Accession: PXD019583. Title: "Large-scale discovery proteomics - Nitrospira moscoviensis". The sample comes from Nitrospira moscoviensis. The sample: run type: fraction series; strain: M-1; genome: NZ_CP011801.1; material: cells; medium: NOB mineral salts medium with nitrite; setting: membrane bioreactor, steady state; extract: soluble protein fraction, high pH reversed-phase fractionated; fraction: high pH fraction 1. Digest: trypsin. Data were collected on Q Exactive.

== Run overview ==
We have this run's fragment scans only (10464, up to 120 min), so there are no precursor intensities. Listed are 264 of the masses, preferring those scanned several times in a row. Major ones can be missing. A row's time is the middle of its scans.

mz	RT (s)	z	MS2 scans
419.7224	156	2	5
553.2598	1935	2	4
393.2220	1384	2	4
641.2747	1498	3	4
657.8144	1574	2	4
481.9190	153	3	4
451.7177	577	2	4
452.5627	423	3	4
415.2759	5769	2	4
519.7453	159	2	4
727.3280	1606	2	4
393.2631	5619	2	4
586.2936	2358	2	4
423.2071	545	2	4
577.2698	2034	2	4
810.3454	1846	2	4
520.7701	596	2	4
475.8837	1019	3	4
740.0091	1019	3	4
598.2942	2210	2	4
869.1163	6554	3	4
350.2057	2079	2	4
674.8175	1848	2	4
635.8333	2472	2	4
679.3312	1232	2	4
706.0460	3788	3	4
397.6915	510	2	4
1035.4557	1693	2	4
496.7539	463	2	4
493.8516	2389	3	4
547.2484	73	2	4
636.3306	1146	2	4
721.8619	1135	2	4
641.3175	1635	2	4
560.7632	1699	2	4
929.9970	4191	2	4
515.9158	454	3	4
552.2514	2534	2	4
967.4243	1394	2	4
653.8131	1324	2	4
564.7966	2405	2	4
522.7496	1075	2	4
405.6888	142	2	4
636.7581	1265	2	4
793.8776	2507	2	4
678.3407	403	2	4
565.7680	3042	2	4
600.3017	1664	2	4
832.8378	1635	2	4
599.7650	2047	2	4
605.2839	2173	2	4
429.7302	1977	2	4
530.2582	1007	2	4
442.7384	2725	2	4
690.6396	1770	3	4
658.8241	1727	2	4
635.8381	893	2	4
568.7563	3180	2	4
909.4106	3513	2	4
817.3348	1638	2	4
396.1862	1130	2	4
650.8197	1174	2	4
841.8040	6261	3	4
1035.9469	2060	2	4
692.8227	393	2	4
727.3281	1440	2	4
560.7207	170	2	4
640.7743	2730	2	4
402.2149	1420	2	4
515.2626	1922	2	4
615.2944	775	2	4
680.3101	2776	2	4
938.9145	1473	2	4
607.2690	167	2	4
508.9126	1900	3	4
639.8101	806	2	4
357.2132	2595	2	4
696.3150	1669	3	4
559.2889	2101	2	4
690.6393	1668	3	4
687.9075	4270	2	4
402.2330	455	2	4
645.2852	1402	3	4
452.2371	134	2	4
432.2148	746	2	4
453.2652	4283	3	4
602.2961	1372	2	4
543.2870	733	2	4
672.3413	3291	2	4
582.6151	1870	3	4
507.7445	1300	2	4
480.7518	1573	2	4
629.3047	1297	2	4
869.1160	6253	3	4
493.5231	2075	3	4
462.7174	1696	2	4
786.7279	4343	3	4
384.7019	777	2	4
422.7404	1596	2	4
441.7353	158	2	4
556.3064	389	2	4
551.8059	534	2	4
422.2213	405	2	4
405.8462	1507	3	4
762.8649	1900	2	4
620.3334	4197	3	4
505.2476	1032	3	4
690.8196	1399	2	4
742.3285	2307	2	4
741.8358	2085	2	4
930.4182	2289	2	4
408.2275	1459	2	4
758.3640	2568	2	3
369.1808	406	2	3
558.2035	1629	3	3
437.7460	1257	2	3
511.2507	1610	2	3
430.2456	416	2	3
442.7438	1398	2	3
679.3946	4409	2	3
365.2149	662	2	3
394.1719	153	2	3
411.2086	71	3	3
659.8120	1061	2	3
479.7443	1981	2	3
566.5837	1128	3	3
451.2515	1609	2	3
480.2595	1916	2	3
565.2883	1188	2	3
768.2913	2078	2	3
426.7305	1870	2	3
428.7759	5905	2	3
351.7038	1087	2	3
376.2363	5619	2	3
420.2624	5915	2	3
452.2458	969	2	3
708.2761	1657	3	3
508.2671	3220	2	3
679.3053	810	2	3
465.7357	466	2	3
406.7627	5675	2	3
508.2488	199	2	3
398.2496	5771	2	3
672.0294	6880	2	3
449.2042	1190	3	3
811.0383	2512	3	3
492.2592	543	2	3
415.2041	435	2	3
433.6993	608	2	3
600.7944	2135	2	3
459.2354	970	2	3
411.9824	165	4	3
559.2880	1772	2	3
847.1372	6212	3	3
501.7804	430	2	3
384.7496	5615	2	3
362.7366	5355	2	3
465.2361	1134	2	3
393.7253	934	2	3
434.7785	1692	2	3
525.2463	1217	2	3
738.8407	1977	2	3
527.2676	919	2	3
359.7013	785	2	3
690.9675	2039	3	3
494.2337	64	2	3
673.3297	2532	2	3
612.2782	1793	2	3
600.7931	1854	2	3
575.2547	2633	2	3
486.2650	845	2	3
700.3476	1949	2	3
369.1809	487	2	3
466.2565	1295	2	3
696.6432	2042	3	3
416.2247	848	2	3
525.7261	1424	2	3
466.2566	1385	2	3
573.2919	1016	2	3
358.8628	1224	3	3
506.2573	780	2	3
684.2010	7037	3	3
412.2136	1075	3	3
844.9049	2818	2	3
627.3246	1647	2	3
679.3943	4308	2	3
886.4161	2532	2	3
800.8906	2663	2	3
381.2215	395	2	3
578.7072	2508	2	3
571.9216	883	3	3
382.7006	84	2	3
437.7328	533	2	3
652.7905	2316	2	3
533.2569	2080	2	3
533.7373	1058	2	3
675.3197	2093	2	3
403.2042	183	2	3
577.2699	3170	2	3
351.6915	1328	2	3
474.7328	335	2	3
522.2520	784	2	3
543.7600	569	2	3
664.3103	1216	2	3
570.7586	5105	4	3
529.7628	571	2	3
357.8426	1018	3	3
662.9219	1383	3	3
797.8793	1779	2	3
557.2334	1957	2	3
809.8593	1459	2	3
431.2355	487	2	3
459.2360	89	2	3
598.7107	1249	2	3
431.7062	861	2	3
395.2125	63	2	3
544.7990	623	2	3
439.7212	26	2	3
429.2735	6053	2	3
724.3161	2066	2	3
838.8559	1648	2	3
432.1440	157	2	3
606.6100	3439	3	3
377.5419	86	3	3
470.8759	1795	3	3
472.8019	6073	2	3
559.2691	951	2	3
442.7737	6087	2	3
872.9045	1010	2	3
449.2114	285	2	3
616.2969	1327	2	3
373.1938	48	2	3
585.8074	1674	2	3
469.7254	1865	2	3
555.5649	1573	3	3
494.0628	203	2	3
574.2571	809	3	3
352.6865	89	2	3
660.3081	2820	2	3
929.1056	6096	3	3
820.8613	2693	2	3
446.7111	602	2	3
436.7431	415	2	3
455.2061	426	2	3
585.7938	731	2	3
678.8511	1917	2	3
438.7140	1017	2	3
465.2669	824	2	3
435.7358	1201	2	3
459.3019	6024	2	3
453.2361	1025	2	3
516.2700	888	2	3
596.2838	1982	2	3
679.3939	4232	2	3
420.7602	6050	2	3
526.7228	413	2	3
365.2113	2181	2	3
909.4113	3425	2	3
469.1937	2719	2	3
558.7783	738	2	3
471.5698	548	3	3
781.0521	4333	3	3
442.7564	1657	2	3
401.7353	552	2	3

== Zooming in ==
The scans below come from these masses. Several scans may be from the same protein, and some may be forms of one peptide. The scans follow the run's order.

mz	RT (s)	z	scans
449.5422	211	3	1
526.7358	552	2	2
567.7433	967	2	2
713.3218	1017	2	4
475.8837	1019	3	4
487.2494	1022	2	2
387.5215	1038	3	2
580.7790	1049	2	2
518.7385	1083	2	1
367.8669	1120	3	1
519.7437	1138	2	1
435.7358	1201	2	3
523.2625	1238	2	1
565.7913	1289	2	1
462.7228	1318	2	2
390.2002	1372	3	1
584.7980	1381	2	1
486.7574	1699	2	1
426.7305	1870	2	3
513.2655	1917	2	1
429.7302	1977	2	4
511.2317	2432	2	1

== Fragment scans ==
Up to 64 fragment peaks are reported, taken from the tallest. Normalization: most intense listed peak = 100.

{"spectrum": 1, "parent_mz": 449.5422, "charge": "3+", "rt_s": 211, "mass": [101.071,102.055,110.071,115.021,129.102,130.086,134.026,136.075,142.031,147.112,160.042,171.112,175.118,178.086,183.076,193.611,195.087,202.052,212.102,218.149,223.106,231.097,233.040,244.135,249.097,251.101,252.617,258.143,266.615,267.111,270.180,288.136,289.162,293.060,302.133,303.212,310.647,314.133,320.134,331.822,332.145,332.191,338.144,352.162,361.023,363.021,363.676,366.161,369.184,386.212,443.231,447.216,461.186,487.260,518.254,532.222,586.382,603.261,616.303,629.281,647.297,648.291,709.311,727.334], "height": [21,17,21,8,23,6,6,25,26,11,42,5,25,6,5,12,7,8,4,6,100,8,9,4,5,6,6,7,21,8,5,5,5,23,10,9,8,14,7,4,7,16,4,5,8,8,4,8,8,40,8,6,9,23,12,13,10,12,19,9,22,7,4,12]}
Peaks accounted for:
mz,ion
175.118,y1
289.162,y2
386.212,y3
193.611,y3++
487.260,y4
244.135,y4++
616.303,y5
195.087,b2
332.145,b3
461.186,b4
231.097,b4++
532.222,b5
266.615,b5++
603.261,b6
302.133,b6++
366.161,b7++
369.184,y3-NH3
727.334,y6-NH3
363.676,y6-H2O++
314.133,b3-H2O
320.134,int(HEA-H2O)
338.144,int(HEA)
101.071,Imm-Q
102.055,Imm-E
110.071,Imm-H
Putative IDs:
1. GHHEAAQETPNR, near certain, 99%

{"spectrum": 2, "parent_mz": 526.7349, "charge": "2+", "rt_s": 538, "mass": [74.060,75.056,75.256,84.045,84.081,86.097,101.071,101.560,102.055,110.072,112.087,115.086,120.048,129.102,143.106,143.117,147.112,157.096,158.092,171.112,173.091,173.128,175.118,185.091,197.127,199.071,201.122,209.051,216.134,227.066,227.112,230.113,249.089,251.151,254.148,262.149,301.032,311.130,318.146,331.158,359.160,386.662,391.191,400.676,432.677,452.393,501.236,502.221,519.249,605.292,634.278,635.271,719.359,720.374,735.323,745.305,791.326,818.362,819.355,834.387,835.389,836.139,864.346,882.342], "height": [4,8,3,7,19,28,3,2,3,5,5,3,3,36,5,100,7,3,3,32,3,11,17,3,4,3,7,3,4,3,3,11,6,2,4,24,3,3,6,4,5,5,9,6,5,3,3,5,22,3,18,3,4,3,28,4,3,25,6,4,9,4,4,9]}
Peaks accounted for:
mz,ion
175.118,y1
262.149,y2
391.191,y3
519.249,y4
634.278,y5
735.323,y6
171.112,b2
318.146,b3
791.326,b7
158.092,y1-NH3
501.236,y4-H2O
502.221,y4-NH3
359.160,y6-H2O++
818.362,y7-CH4SO
864.346,y7-H2O
432.677,y7-H2O++
254.148,b3-CH4SO
143.117,a2
249.089,int(M[+15.9949]T)
74.060,Imm-T
84.045,Imm-E-H2O
86.097,Imm-L/I
101.071,Imm-Q
102.055,Imm-E
112.087,Imm-R-NH3
Putative IDs:
1. GIM[+15.9949]TDQESR, near certain, 99%

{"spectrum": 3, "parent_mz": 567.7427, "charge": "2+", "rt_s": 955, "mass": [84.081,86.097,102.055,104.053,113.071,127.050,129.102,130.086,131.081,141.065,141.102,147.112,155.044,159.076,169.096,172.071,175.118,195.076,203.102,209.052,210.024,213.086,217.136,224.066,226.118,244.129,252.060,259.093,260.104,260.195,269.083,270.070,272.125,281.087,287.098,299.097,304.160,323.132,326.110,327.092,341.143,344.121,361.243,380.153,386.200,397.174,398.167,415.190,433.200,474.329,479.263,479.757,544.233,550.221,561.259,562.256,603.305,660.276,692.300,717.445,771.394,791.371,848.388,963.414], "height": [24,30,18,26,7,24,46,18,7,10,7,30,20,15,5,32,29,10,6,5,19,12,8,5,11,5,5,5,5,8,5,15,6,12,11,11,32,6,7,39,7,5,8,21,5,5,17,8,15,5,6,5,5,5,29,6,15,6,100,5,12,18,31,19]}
Peaks accounted for:
mz,ion
175.118,y1
304.160,y2
433.200,y3
561.259,y4
692.300,y5
791.371,y6
848.388,y7
963.414,y8
172.071,b2
287.098,b3
344.121,b4
415.190,y3-H2O
544.233,y4-NH3
155.044,b2-NH3
269.083,b3-H2O
270.070,b3-NH3
326.110,b4-H2O
327.092,b4-NH3
259.093,int(EE)
260.104,int(MQ)
272.125,int(N[+0.9840]GV)
102.055,Imm-E
104.053,Imm-M
Putative IDs:
1. GNN[+0.9840]GVMQEER, near certain, 99%

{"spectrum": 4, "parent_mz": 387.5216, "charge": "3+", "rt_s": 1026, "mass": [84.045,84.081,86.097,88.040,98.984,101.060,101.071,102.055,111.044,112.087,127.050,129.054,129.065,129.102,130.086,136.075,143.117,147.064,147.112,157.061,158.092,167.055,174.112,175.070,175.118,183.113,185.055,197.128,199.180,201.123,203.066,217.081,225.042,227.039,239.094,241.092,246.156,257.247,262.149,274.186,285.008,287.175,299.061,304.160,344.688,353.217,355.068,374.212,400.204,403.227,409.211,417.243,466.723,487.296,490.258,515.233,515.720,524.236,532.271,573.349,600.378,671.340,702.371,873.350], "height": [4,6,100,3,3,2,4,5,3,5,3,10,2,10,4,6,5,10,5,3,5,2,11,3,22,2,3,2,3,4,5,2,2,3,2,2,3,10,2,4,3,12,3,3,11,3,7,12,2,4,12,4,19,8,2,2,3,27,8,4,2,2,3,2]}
Peaks accounted for:
mz,ion
175.118,y1
304.160,y2
417.243,y3
573.349,y4
287.175,y4++
344.688,y5++
409.211,y6++
466.723,y7++
524.236,y8++
158.092,y1-NH3
671.340,y5-NH3
400.204,y6-H2O++
515.233,y8-H2O++
515.720,y8-NH3++
201.123,a2
84.045,Imm-E-H2O
86.097,Imm-L/I
88.040,Imm-D
102.055,Imm-E
112.087,Imm-R-NH3
Putative IDs:
1. IDDEDRIER, near certain, 99%

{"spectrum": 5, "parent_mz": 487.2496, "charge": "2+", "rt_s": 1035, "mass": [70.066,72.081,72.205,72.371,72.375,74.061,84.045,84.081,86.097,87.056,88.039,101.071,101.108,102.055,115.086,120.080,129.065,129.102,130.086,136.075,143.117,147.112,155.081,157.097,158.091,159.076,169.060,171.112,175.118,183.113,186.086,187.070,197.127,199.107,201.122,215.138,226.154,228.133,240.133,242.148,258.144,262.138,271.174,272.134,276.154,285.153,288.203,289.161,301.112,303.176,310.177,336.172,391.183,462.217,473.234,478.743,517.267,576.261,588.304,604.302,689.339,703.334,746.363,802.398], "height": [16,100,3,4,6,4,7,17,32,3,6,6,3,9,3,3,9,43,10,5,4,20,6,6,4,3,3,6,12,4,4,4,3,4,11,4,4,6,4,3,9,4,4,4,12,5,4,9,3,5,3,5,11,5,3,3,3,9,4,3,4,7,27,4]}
Peaks accounted for:
mz,ion
147.112,y1
276.154,y2
391.183,y3
462.217,y4
576.261,y5
689.339,y6
746.363,y7
129.065,b2
228.133,b3
285.153,b4
129.102,y1-H2O
130.086,y1-NH3
258.144,y2-H2O
336.172,y6-H2O++
101.071,a2
143.117,int(GL-CO)
157.097,int(GV)
158.091,int(NA-CO)
159.076,int(AD-CO)
171.112,int(GL)
186.086,int(NA)
187.070,int(AD)
301.112,int(NAD)
72.081,Imm-V
84.045,Imm-E-H2O
84.081,Imm-K-NH3
86.097,Imm-L/I
87.056,Imm-N
88.039,Imm-D
101.108,Imm-K
102.055,Imm-E
Putative IDs:
1. AGVGLNADEK, near certain, 99%

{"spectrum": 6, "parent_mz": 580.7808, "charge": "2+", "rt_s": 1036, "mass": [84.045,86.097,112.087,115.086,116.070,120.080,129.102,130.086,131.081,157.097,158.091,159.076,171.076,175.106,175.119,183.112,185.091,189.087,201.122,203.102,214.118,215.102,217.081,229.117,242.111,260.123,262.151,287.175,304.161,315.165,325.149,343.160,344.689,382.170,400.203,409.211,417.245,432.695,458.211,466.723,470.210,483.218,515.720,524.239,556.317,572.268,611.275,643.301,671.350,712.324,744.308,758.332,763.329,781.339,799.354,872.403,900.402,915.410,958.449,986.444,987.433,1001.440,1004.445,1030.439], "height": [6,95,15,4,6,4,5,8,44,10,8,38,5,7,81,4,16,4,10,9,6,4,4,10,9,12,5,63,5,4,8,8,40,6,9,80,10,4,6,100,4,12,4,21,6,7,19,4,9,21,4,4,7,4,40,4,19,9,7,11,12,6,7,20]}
Same neutral mass as scan 4, in a different charge state and at about the same time. Shared peaks include scan 4's y1, y2, y3, y4++, y5++, y6++, y7++ and y8++.
Peaks accounted for:
mz,ion
175.119,y1
304.161,y2
417.245,y3
287.175,y4++
344.689,y5++
409.211,y6++
466.723,y7++
524.239,y8++
229.117,b2
744.308,b6
986.444,b8
158.091,y1-NH3
556.317,y4-NH3
671.350,y5-NH3
400.203,y6-H2O++
915.410,y7-NH3
458.211,y7-NH3++
1030.439,y8-NH3
515.720,y8-NH3++
201.122,a2
958.449,a8
572.268,parent-NH3++
84.045,Imm-E-H2O
86.097,Imm-L/I
112.087,Imm-R-NH3
Putative IDs:
1. IDDEDRIER, near certain, 99%
Further peaks fit a co-eluting peptide: SATTSTSDFSR, 2+, precursor 580.26. Ions: b2 159.076, b3 260.123, y2 262.151, y5 611.275, y6 712.324, y7 799.354, y8 900.402

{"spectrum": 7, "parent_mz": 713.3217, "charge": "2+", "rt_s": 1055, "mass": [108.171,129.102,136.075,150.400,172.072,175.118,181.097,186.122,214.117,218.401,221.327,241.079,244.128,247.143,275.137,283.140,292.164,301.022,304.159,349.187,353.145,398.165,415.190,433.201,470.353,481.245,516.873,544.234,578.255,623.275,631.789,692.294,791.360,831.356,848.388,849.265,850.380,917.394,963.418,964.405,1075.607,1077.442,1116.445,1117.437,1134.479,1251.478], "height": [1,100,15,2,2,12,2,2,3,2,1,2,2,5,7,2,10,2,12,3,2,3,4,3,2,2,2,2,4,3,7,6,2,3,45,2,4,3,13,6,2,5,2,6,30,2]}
Compared with scan 3, the neutral mass is about 291.16 Da heavier. Shared peaks include that scan's y1, y2, y3, y5, y6, y7 and y8. Moved by the same mass: scan 3's b3 to 578.255 (b5 here).
Peaks accounted for:
mz,ion
175.118,y1
304.159,y2
433.201,y3
692.294,y5
791.360,y6
848.388,y7
963.418,y8
1134.479,y10
631.789,y11++
292.164,b2
349.187,b3
578.255,b5
415.190,y3-H2O
544.234,y4-NH3
831.356,y7-NH3
623.275,y11-NH3++
275.137,b2-NH3
172.072,int(GN)
186.122,int(KG)
136.075,Imm-Y
Putative IDs:
1. YKGNN[+0.9840]GVMQEER, near certain, 99%

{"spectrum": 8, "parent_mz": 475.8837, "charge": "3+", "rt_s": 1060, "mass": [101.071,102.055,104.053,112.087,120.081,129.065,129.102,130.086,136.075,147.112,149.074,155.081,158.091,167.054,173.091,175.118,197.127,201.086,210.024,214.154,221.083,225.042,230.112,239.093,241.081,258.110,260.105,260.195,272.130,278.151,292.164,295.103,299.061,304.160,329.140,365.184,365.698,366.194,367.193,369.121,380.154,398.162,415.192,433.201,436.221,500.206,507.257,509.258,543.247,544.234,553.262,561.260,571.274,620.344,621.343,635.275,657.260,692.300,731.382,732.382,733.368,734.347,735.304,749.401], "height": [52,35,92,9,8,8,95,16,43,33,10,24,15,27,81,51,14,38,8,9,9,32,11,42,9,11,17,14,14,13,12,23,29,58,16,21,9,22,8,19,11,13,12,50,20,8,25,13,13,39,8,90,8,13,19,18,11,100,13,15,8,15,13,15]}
Same neutral mass as scan 7, at another charge and at about the same time. The peaks in common include that scan's b2, y1, y2, y3 and y5.
Peaks accounted for:
mz,ion
175.118,y1
304.160,y2
433.201,y3
561.260,y4
692.300,y5
292.164,b2
635.275,b6
734.347,b7
158.091,y1-NH3
415.192,y3-H2O
543.247,y4-H2O
544.234,y4-NH3
272.130,y4-H2O++
101.071,Imm-Q
102.055,Imm-E
104.053,Imm-M
112.087,Imm-R-NH3
136.075,Imm-Y
Putative IDs:
1. YKGNN[+0.9840]GVMQEER, likely, 80%
2. YKGN[+0.9840]NGVMQEER, long shot, 15%
The peaks do not settle the modification site.

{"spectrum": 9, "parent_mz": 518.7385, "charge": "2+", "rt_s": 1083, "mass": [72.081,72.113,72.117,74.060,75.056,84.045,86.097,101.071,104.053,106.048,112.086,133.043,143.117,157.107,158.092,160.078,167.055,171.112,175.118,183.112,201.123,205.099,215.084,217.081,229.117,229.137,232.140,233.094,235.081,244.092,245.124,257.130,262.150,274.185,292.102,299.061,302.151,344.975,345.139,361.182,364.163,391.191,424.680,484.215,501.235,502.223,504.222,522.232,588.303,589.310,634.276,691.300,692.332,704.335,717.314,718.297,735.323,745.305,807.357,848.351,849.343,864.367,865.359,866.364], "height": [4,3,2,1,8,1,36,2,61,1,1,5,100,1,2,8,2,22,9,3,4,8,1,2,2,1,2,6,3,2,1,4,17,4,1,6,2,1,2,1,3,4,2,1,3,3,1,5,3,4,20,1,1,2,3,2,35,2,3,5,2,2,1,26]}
Relative to scan 2, this peptide measures about 15.99 Da lighter. Shared peaks include that scan's b2, y1, y2, y3, y5 and y6. Shifted by that mass: scan 2's b3 to 302.151.
Peaks accounted for:
mz,ion
175.118,y1
262.150,y2
391.191,y3
634.276,y5
735.323,y6
866.364,y7
171.112,b2
302.151,b3
157.107,y1-H2O
158.092,y1-NH3
245.124,y2-NH3
501.235,y4-H2O
502.223,y4-NH3
717.314,y6-H2O
718.297,y6-NH3
848.351,y7-H2O
849.343,y7-NH3
424.680,y7-H2O++
143.117,a2
205.099,int(MT-CO)
215.084,int(MT-H2O)
217.081,int(TD)
233.094,int(MT)
244.092,int(DQ)
345.139,int(TDQ)
74.060,Imm-T
84.045,Imm-E-H2O
86.097,Imm-L/I
101.071,Imm-Q
104.053,Imm-M
112.086,Imm-R-NH3
Putative IDs:
1. GIMTDQESR, near certain, 99%

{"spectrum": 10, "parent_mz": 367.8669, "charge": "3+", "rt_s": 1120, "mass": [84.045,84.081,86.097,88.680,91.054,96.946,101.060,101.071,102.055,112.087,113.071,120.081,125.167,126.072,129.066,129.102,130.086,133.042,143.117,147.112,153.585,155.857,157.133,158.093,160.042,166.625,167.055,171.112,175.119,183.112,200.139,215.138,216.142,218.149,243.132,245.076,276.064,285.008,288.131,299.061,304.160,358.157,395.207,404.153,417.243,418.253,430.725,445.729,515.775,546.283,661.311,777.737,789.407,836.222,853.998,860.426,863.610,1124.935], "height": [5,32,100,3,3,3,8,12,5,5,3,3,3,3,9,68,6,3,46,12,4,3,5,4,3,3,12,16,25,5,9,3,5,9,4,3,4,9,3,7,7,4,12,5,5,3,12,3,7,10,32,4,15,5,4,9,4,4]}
Peaks accounted for:
mz,ion
175.119,y1
304.160,y2
417.243,y3
546.283,y4
661.311,y5
789.407,y6
395.207,y6++
430.725,y7++
515.775,y9++
129.066,b2
158.093,y1-NH3
101.071,a2
143.117,int(GL-CO)
171.112,int(GL)
200.139,int(AK)
215.138,int(EL-CO)
243.132,int(EL)
245.076,int(DE)
358.157,int(DEL)
84.045,Imm-E-H2O
84.081,Imm-K-NH3
86.097,Imm-L/I
102.055,Imm-E
112.087,Imm-R-NH3
Putative IDs:
1. AGLAKDELER, near certain, 99%

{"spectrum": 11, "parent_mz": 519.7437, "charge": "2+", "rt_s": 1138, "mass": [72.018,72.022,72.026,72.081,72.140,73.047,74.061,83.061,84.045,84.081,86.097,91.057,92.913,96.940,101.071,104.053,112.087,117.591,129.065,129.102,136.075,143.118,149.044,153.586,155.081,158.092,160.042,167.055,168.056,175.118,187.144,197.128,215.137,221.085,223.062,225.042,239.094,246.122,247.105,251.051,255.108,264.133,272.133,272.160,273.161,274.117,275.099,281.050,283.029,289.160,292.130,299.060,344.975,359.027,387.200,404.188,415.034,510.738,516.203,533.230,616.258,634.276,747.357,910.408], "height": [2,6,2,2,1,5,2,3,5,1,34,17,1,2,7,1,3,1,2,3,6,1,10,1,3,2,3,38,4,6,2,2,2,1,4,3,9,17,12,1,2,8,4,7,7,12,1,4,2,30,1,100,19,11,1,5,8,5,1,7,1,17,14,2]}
Peaks accounted for:
mz,ion
175.118,y1
289.160,y2
404.188,y3
533.230,y4
634.276,y5
747.357,y6
910.408,y7
292.130,b2
158.092,y1-NH3
272.133,y2-NH3
516.203,y4-NH3
616.258,y5-H2O
274.117,b2-H2O
275.099,b2-NH3
387.200,b3-H2O
101.071,a1
264.133,a2
510.738,parent-H2O++
74.061,Imm-T
84.045,Imm-E-H2O
86.097,Imm-L/I
112.087,Imm-R-NH3
136.075,Imm-Y
Putative IDs:
1. QYLTEDNR, near certain, 99%

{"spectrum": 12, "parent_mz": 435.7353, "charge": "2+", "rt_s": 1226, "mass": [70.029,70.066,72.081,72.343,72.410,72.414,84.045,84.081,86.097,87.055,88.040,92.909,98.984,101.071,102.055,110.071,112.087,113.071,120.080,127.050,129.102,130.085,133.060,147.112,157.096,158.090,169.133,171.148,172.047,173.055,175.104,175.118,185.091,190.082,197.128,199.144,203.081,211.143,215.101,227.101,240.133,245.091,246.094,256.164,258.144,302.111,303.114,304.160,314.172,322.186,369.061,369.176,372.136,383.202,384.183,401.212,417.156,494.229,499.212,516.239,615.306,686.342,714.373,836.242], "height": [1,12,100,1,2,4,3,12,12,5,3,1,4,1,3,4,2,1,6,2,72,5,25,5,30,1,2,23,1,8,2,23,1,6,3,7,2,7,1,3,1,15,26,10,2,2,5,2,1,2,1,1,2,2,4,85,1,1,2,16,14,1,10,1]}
Peaks accounted for:
mz,ion
175.118,y1
304.160,y2
401.212,y3
516.239,y4
615.306,y5
714.373,y6
157.096,b2
256.164,b3
158.090,y1-NH3
383.202,y3-H2O
384.183,y3-NH3
499.212,y4-NH3
129.102,a2
171.148,int(VV-CO)
199.144,int(VV)
215.101,int(VD)
227.101,int(PE)
314.172,int(VVD)
70.066,Imm-P
72.081,Imm-V
84.045,Imm-E-H2O
88.040,Imm-D
102.055,Imm-E
112.087,Imm-R-NH3
Putative IDs:
1. GVVVDPER, near certain, 99%

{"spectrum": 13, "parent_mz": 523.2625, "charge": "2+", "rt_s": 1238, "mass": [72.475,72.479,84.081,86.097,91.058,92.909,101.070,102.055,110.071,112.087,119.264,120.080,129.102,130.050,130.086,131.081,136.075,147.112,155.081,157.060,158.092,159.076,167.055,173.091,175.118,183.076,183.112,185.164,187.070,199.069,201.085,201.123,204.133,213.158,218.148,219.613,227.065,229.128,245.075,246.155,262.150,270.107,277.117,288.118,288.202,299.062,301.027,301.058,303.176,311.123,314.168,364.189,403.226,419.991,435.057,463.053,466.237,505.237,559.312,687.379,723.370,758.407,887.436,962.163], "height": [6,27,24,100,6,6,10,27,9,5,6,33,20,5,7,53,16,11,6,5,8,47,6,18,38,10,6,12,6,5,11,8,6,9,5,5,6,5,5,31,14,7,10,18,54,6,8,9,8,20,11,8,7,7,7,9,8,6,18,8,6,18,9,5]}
Peaks accounted for:
mz,ion
175.118,y1
288.202,y2
403.226,y3
559.312,y5
687.379,y6
758.407,y7
887.436,y8
159.076,b2
288.118,b3
158.092,y1-NH3
270.107,b3-H2O
131.081,a2
173.091,int(AE-CO)
183.076,int(AE-H2O)
201.085,int(AE)
86.097,Imm-L/I
101.070,Imm-Q
102.055,Imm-E
112.087,Imm-R-NH3
Putative IDs:
1. SAEAQGVDIR, near certain, 99%

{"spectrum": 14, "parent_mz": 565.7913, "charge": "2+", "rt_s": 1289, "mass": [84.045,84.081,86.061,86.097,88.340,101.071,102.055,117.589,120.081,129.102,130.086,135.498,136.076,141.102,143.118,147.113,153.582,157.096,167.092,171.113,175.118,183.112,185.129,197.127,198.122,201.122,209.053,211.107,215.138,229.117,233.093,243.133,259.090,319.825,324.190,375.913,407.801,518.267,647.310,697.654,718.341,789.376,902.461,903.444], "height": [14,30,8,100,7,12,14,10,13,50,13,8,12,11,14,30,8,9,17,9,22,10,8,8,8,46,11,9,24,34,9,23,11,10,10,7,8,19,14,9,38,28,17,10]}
Peaks accounted for:
mz,ion
175.118,y1
518.267,y5
647.310,y6
718.341,y7
789.376,y8
902.461,y9
229.117,b2
211.107,b2-H2O
324.190,b3-H2O
102.055,a1
201.122,a2
185.129,int(LA)
84.045,Imm-E-H2O
86.097,Imm-L/I
Putative IDs:
1. EVLAAESANAR, near certain, 99%

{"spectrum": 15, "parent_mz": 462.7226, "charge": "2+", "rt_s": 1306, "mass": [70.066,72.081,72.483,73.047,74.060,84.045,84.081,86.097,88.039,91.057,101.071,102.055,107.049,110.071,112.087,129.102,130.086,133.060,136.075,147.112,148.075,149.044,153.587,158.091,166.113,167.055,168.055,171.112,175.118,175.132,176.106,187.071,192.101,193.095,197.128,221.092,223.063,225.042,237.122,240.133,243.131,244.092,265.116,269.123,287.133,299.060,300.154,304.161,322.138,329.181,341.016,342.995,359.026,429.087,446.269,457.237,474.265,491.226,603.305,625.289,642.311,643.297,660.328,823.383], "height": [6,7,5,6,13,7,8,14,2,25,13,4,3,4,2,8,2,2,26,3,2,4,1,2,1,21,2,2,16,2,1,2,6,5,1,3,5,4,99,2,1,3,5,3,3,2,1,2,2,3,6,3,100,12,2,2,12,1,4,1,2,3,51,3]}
Peaks accounted for:
mz,ion
175.118,y1
304.161,y2
474.265,y4
603.305,y5
660.328,y6
823.383,y7
265.116,b2
322.138,b3
158.091,y1-NH3
287.133,y2-NH3
457.237,y4-NH3
642.311,y6-H2O
643.297,y6-NH3
74.060,a1
237.122,a2
171.112,int(GL)
187.071,int(GE)
193.095,int(YG-CO)
221.092,int(YG)
243.131,int(LE)
244.092,int(GEG)
300.154,int(EGL)
84.045,Imm-E-H2O
86.097,Imm-L/I
102.055,Imm-E
112.087,Imm-R-NH3
136.075,Imm-Y
Putative IDs:
1. TYGEGLER, near certain, 99%

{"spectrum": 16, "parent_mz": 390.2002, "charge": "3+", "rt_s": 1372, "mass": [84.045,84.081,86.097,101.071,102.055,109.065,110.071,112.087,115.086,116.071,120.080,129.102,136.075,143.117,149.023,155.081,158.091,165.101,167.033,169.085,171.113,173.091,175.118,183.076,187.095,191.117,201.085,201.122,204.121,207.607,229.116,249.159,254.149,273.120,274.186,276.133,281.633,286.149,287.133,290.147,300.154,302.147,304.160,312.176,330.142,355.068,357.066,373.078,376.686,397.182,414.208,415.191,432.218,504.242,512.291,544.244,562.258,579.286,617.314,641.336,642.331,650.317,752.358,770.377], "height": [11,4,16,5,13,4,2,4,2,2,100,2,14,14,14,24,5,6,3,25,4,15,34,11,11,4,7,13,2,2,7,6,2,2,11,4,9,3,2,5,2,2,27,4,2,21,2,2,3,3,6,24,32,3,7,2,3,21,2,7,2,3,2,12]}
Peaks accounted for:
mz,ion
175.118,y1
312.176,y2
512.291,y4
641.336,y5
770.377,y6
229.116,b2
300.154,b3
158.091,y1-NH3
752.358,y6-H2O
376.686,y6-H2O++
201.122,a2
84.045,Imm-E-H2O
86.097,Imm-L/I
102.055,Imm-E
110.071,Imm-H
112.087,Imm-R-NH3
Putative IDs:
1. VEAVEESLHR, near certain, 99%

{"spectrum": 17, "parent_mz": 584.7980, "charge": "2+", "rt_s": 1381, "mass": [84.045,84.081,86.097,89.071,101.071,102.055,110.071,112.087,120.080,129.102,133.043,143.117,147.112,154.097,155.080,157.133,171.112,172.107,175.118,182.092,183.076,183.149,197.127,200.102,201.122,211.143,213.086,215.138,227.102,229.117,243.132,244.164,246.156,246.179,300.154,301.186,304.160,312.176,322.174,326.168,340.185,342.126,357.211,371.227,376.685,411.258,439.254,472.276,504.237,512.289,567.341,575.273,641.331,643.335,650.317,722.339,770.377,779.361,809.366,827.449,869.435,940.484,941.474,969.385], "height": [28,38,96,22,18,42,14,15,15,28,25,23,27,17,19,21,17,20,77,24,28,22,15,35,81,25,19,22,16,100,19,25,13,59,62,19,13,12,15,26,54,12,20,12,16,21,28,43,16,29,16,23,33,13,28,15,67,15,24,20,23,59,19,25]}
The same neutral mass as scan 16, in a different charge state and at about the same time. The peaks in common include that scan's b2, b3, y1, y2, y4, y5 and y6.
Peaks accounted for:
mz,ion
175.118,y1
312.176,y2
512.289,y4
641.331,y5
770.377,y6
869.435,y7
940.484,y8
229.117,b2
300.154,b3
376.685,y6-H2O++
201.122,a2
84.045,Imm-E-H2O
86.097,Imm-L/I
102.055,Imm-E
110.071,Imm-H
112.087,Imm-R-NH3
Putative IDs:
1. VEAVEESLHR, near certain, 99%

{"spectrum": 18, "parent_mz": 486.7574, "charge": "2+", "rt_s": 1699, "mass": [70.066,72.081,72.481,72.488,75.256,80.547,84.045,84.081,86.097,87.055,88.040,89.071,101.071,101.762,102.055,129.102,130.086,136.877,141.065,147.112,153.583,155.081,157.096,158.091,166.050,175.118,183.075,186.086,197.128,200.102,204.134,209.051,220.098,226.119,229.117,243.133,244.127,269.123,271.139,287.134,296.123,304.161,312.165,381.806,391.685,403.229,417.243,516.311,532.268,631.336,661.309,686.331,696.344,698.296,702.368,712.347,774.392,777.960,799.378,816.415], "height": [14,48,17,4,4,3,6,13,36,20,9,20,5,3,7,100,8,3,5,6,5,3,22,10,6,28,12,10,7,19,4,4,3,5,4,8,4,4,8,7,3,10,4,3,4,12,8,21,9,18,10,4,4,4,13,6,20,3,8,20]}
Peaks accounted for:
mz,ion
175.118,y1
304.161,y2
403.229,y3
516.311,y4
631.336,y5
702.368,y6
816.415,y7
157.096,b2
271.139,b3
158.091,y1-NH3
287.134,y2-NH3
129.102,a2
186.086,int(NA)
229.117,int(DL)
72.081,Imm-V
84.045,Imm-E-H2O
86.097,Imm-L/I
87.055,Imm-N
88.040,Imm-D
102.055,Imm-E
Putative IDs:
1. GVNADLVER, near certain, 99%

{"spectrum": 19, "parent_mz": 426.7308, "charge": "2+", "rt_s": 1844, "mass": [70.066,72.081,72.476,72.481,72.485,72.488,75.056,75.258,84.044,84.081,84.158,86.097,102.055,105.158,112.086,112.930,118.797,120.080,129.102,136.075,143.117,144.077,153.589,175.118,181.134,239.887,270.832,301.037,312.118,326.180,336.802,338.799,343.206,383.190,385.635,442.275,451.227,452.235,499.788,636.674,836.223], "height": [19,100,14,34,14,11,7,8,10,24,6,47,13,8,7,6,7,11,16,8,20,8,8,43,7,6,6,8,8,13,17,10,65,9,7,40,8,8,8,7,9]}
Peaks accounted for: no ion series assigned
Putative IDs: no confident match

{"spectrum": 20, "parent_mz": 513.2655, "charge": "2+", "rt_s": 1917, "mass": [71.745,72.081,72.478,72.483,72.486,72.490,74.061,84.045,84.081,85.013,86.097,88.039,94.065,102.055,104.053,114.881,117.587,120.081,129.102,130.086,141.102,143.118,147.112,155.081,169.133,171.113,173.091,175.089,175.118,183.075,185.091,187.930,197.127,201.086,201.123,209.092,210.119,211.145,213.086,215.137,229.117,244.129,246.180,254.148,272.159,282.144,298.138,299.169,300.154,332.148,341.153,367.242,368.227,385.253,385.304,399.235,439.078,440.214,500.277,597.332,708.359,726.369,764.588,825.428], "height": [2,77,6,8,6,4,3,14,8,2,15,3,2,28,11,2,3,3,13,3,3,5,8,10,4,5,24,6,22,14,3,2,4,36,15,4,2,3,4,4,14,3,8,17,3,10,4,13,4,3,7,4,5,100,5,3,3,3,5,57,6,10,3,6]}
Peaks accounted for:
mz,ion
175.118,y1
385.253,y3
500.277,y4
597.332,y5
299.169,y5++
726.369,y6
201.086,b2
300.154,b3
367.242,y3-H2O
368.227,y3-NH3
708.359,y6-H2O
183.075,b2-H2O
282.144,b3-H2O
102.055,a1
173.091,a2
272.159,a3
143.118,int(AV-CO)
171.113,int(AV)
185.091,int(PD-CO)
201.123,int(VE-CO)
213.086,int(PD)
229.117,int(VE)
72.081,Imm-V
84.045,Imm-E-H2O
86.097,Imm-L/I
88.039,Imm-D
Putative IDs:
1. EAVEPDPLR, very likely, 95%

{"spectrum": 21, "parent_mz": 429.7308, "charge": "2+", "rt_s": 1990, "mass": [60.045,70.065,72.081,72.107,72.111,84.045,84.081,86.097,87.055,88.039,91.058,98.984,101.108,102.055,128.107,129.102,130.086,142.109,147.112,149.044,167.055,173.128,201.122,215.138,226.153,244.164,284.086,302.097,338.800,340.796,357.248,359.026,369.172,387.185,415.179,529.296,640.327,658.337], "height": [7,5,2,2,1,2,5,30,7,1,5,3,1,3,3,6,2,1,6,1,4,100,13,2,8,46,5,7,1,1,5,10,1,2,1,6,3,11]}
Peaks accounted for:
mz,ion
147.112,y1
244.164,y2
357.248,y3
529.296,y5
658.337,y6
201.122,b2
387.185,b4
129.102,y1-H2O
130.086,y1-NH3
226.153,y2-H2O
640.327,y6-H2O
369.172,b4-H2O
60.045,a1
173.128,a2
284.086,int(EGD-H2O)
302.097,int(EGD)
415.179,int(LEGD)
70.065,Imm-P
84.045,Imm-E-H2O
84.081,Imm-K-NH3
86.097,Imm-L/I
88.039,Imm-D
101.108,Imm-K
102.055,Imm-E
Putative IDs:
1. SLEGDLPK, near certain, 99%

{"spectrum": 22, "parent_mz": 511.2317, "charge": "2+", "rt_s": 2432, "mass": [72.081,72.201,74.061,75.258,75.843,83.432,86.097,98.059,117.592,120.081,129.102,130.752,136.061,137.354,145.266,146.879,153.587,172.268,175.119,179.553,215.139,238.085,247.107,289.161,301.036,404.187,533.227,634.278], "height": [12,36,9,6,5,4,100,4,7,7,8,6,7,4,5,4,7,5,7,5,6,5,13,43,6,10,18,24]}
Relative to scan 11, the neutral mass is about 17.02 Da lighter. The peaks in common include that scan's y1, y2, y3, y4 and y5.
Peaks accounted for:
mz,ion
175.119,y1
289.161,y2
404.187,y3
533.227,y4
634.278,y5
247.107,a2
215.139,int(LT)
74.061,Imm-T
86.097,Imm-L/I
Putative IDs:
1. [-17.0265]-QYLTEDNR, near certain, 99%

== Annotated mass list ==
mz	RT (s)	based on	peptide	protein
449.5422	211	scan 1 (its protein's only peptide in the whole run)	GHHEAAQETPNR	Putative Acyltransferase (A0A0K2G7E9) (rests on one peptide)
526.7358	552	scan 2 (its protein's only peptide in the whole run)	GIM[+15.9949]TDQESR	rpsH (rests on one peptide)
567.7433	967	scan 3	GNN[+0.9840]GVMQEER	Uncharacterized protein (A0A0K2G985)
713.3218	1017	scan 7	YKGNN[+0.9840]GVMQEER	Uncharacterized protein (A0A0K2G985)
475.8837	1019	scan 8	YKGNN[+0.9840]GVMQEER (site uncertain)	Uncharacterized protein (A0A0K2G985)
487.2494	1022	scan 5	AGVGLNADEK	glyS
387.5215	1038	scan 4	IDDEDRIER	Uncharacterized protein (A0A0K2G985)
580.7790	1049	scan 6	IDDEDRIER	Uncharacterized protein (A0A0K2G985)
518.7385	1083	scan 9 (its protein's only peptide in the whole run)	GIMTDQESR	rpsH (rests on one peptide)
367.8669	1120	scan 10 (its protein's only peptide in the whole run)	AGLAKDELER	yloB (rests on one peptide)
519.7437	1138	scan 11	QYLTEDNR	Putative Zn-dependent peptidase, M16 family (A0A0K2GHZ8)
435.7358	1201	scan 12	GVVVDPER	glyS
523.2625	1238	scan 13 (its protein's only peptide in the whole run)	SAEAQGVDIR	fdx (rests on one peptide)
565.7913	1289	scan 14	EVLAAESANAR	Glycosyltransferase RgtA/B/C/D-like domain-containing protein (A0A0K2GGM0)
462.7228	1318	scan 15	TYGEGLER	glyS
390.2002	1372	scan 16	VEAVEESLHR	Putative Zn-dependent peptidase, M16 family (A0A0K2GHZ8)
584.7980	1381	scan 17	VEAVEESLHR	Putative Zn-dependent peptidase, M16 family (A0A0K2GHZ8)
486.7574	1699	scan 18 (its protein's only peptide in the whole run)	GVNADLVER	Protein NO VEIN C-terminal domain-containing protein (A0A0K2GBY8) (rests on one peptide)
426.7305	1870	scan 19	unknown	-
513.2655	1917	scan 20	EAVEPDPLR	Glycosyltransferase RgtA/B/C/D-like domain-containing protein (A0A0K2GGM0)
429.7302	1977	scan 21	SLEGDLPK	glyS
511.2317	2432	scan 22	[-17.0265]-QYLTEDNR	Putative Zn-dependent peptidase, M16 family (A0A0K2GHZ8)

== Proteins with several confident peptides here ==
- Scans 3, 4, 6, 7 and 8: 3 peptides of Uncharacterized protein (NITMOv2_1100, A0A0K2G985). These scans cover residues 8-28 of its 58 residues.
- Scans 5, 12, 15 and 21: 4 peptides of Glycine--tRNA ligase beta subunit (glyS, A0A0K2GG37). These scans cover residues 235-242, 244-251, 267-276 and 473-480 of its 736 residues.
- Scans 11, 16, 17 and 22: 2 peptides of Putative Zn-dependent peptidase, M16 family (NITMOv2_4176, A0A0K2GHZ8). These scans cover residues 344-353 and 427-434 of its 459 residues.
- Scans 14 and 20: 2 peptides of Glycosyltransferase RgtA/B/C/D-like domain-containing protein (NITMOv2_3375, A0A0K2GGM0). These scans cover residues 384-394 and 528-536 of its 550 residues.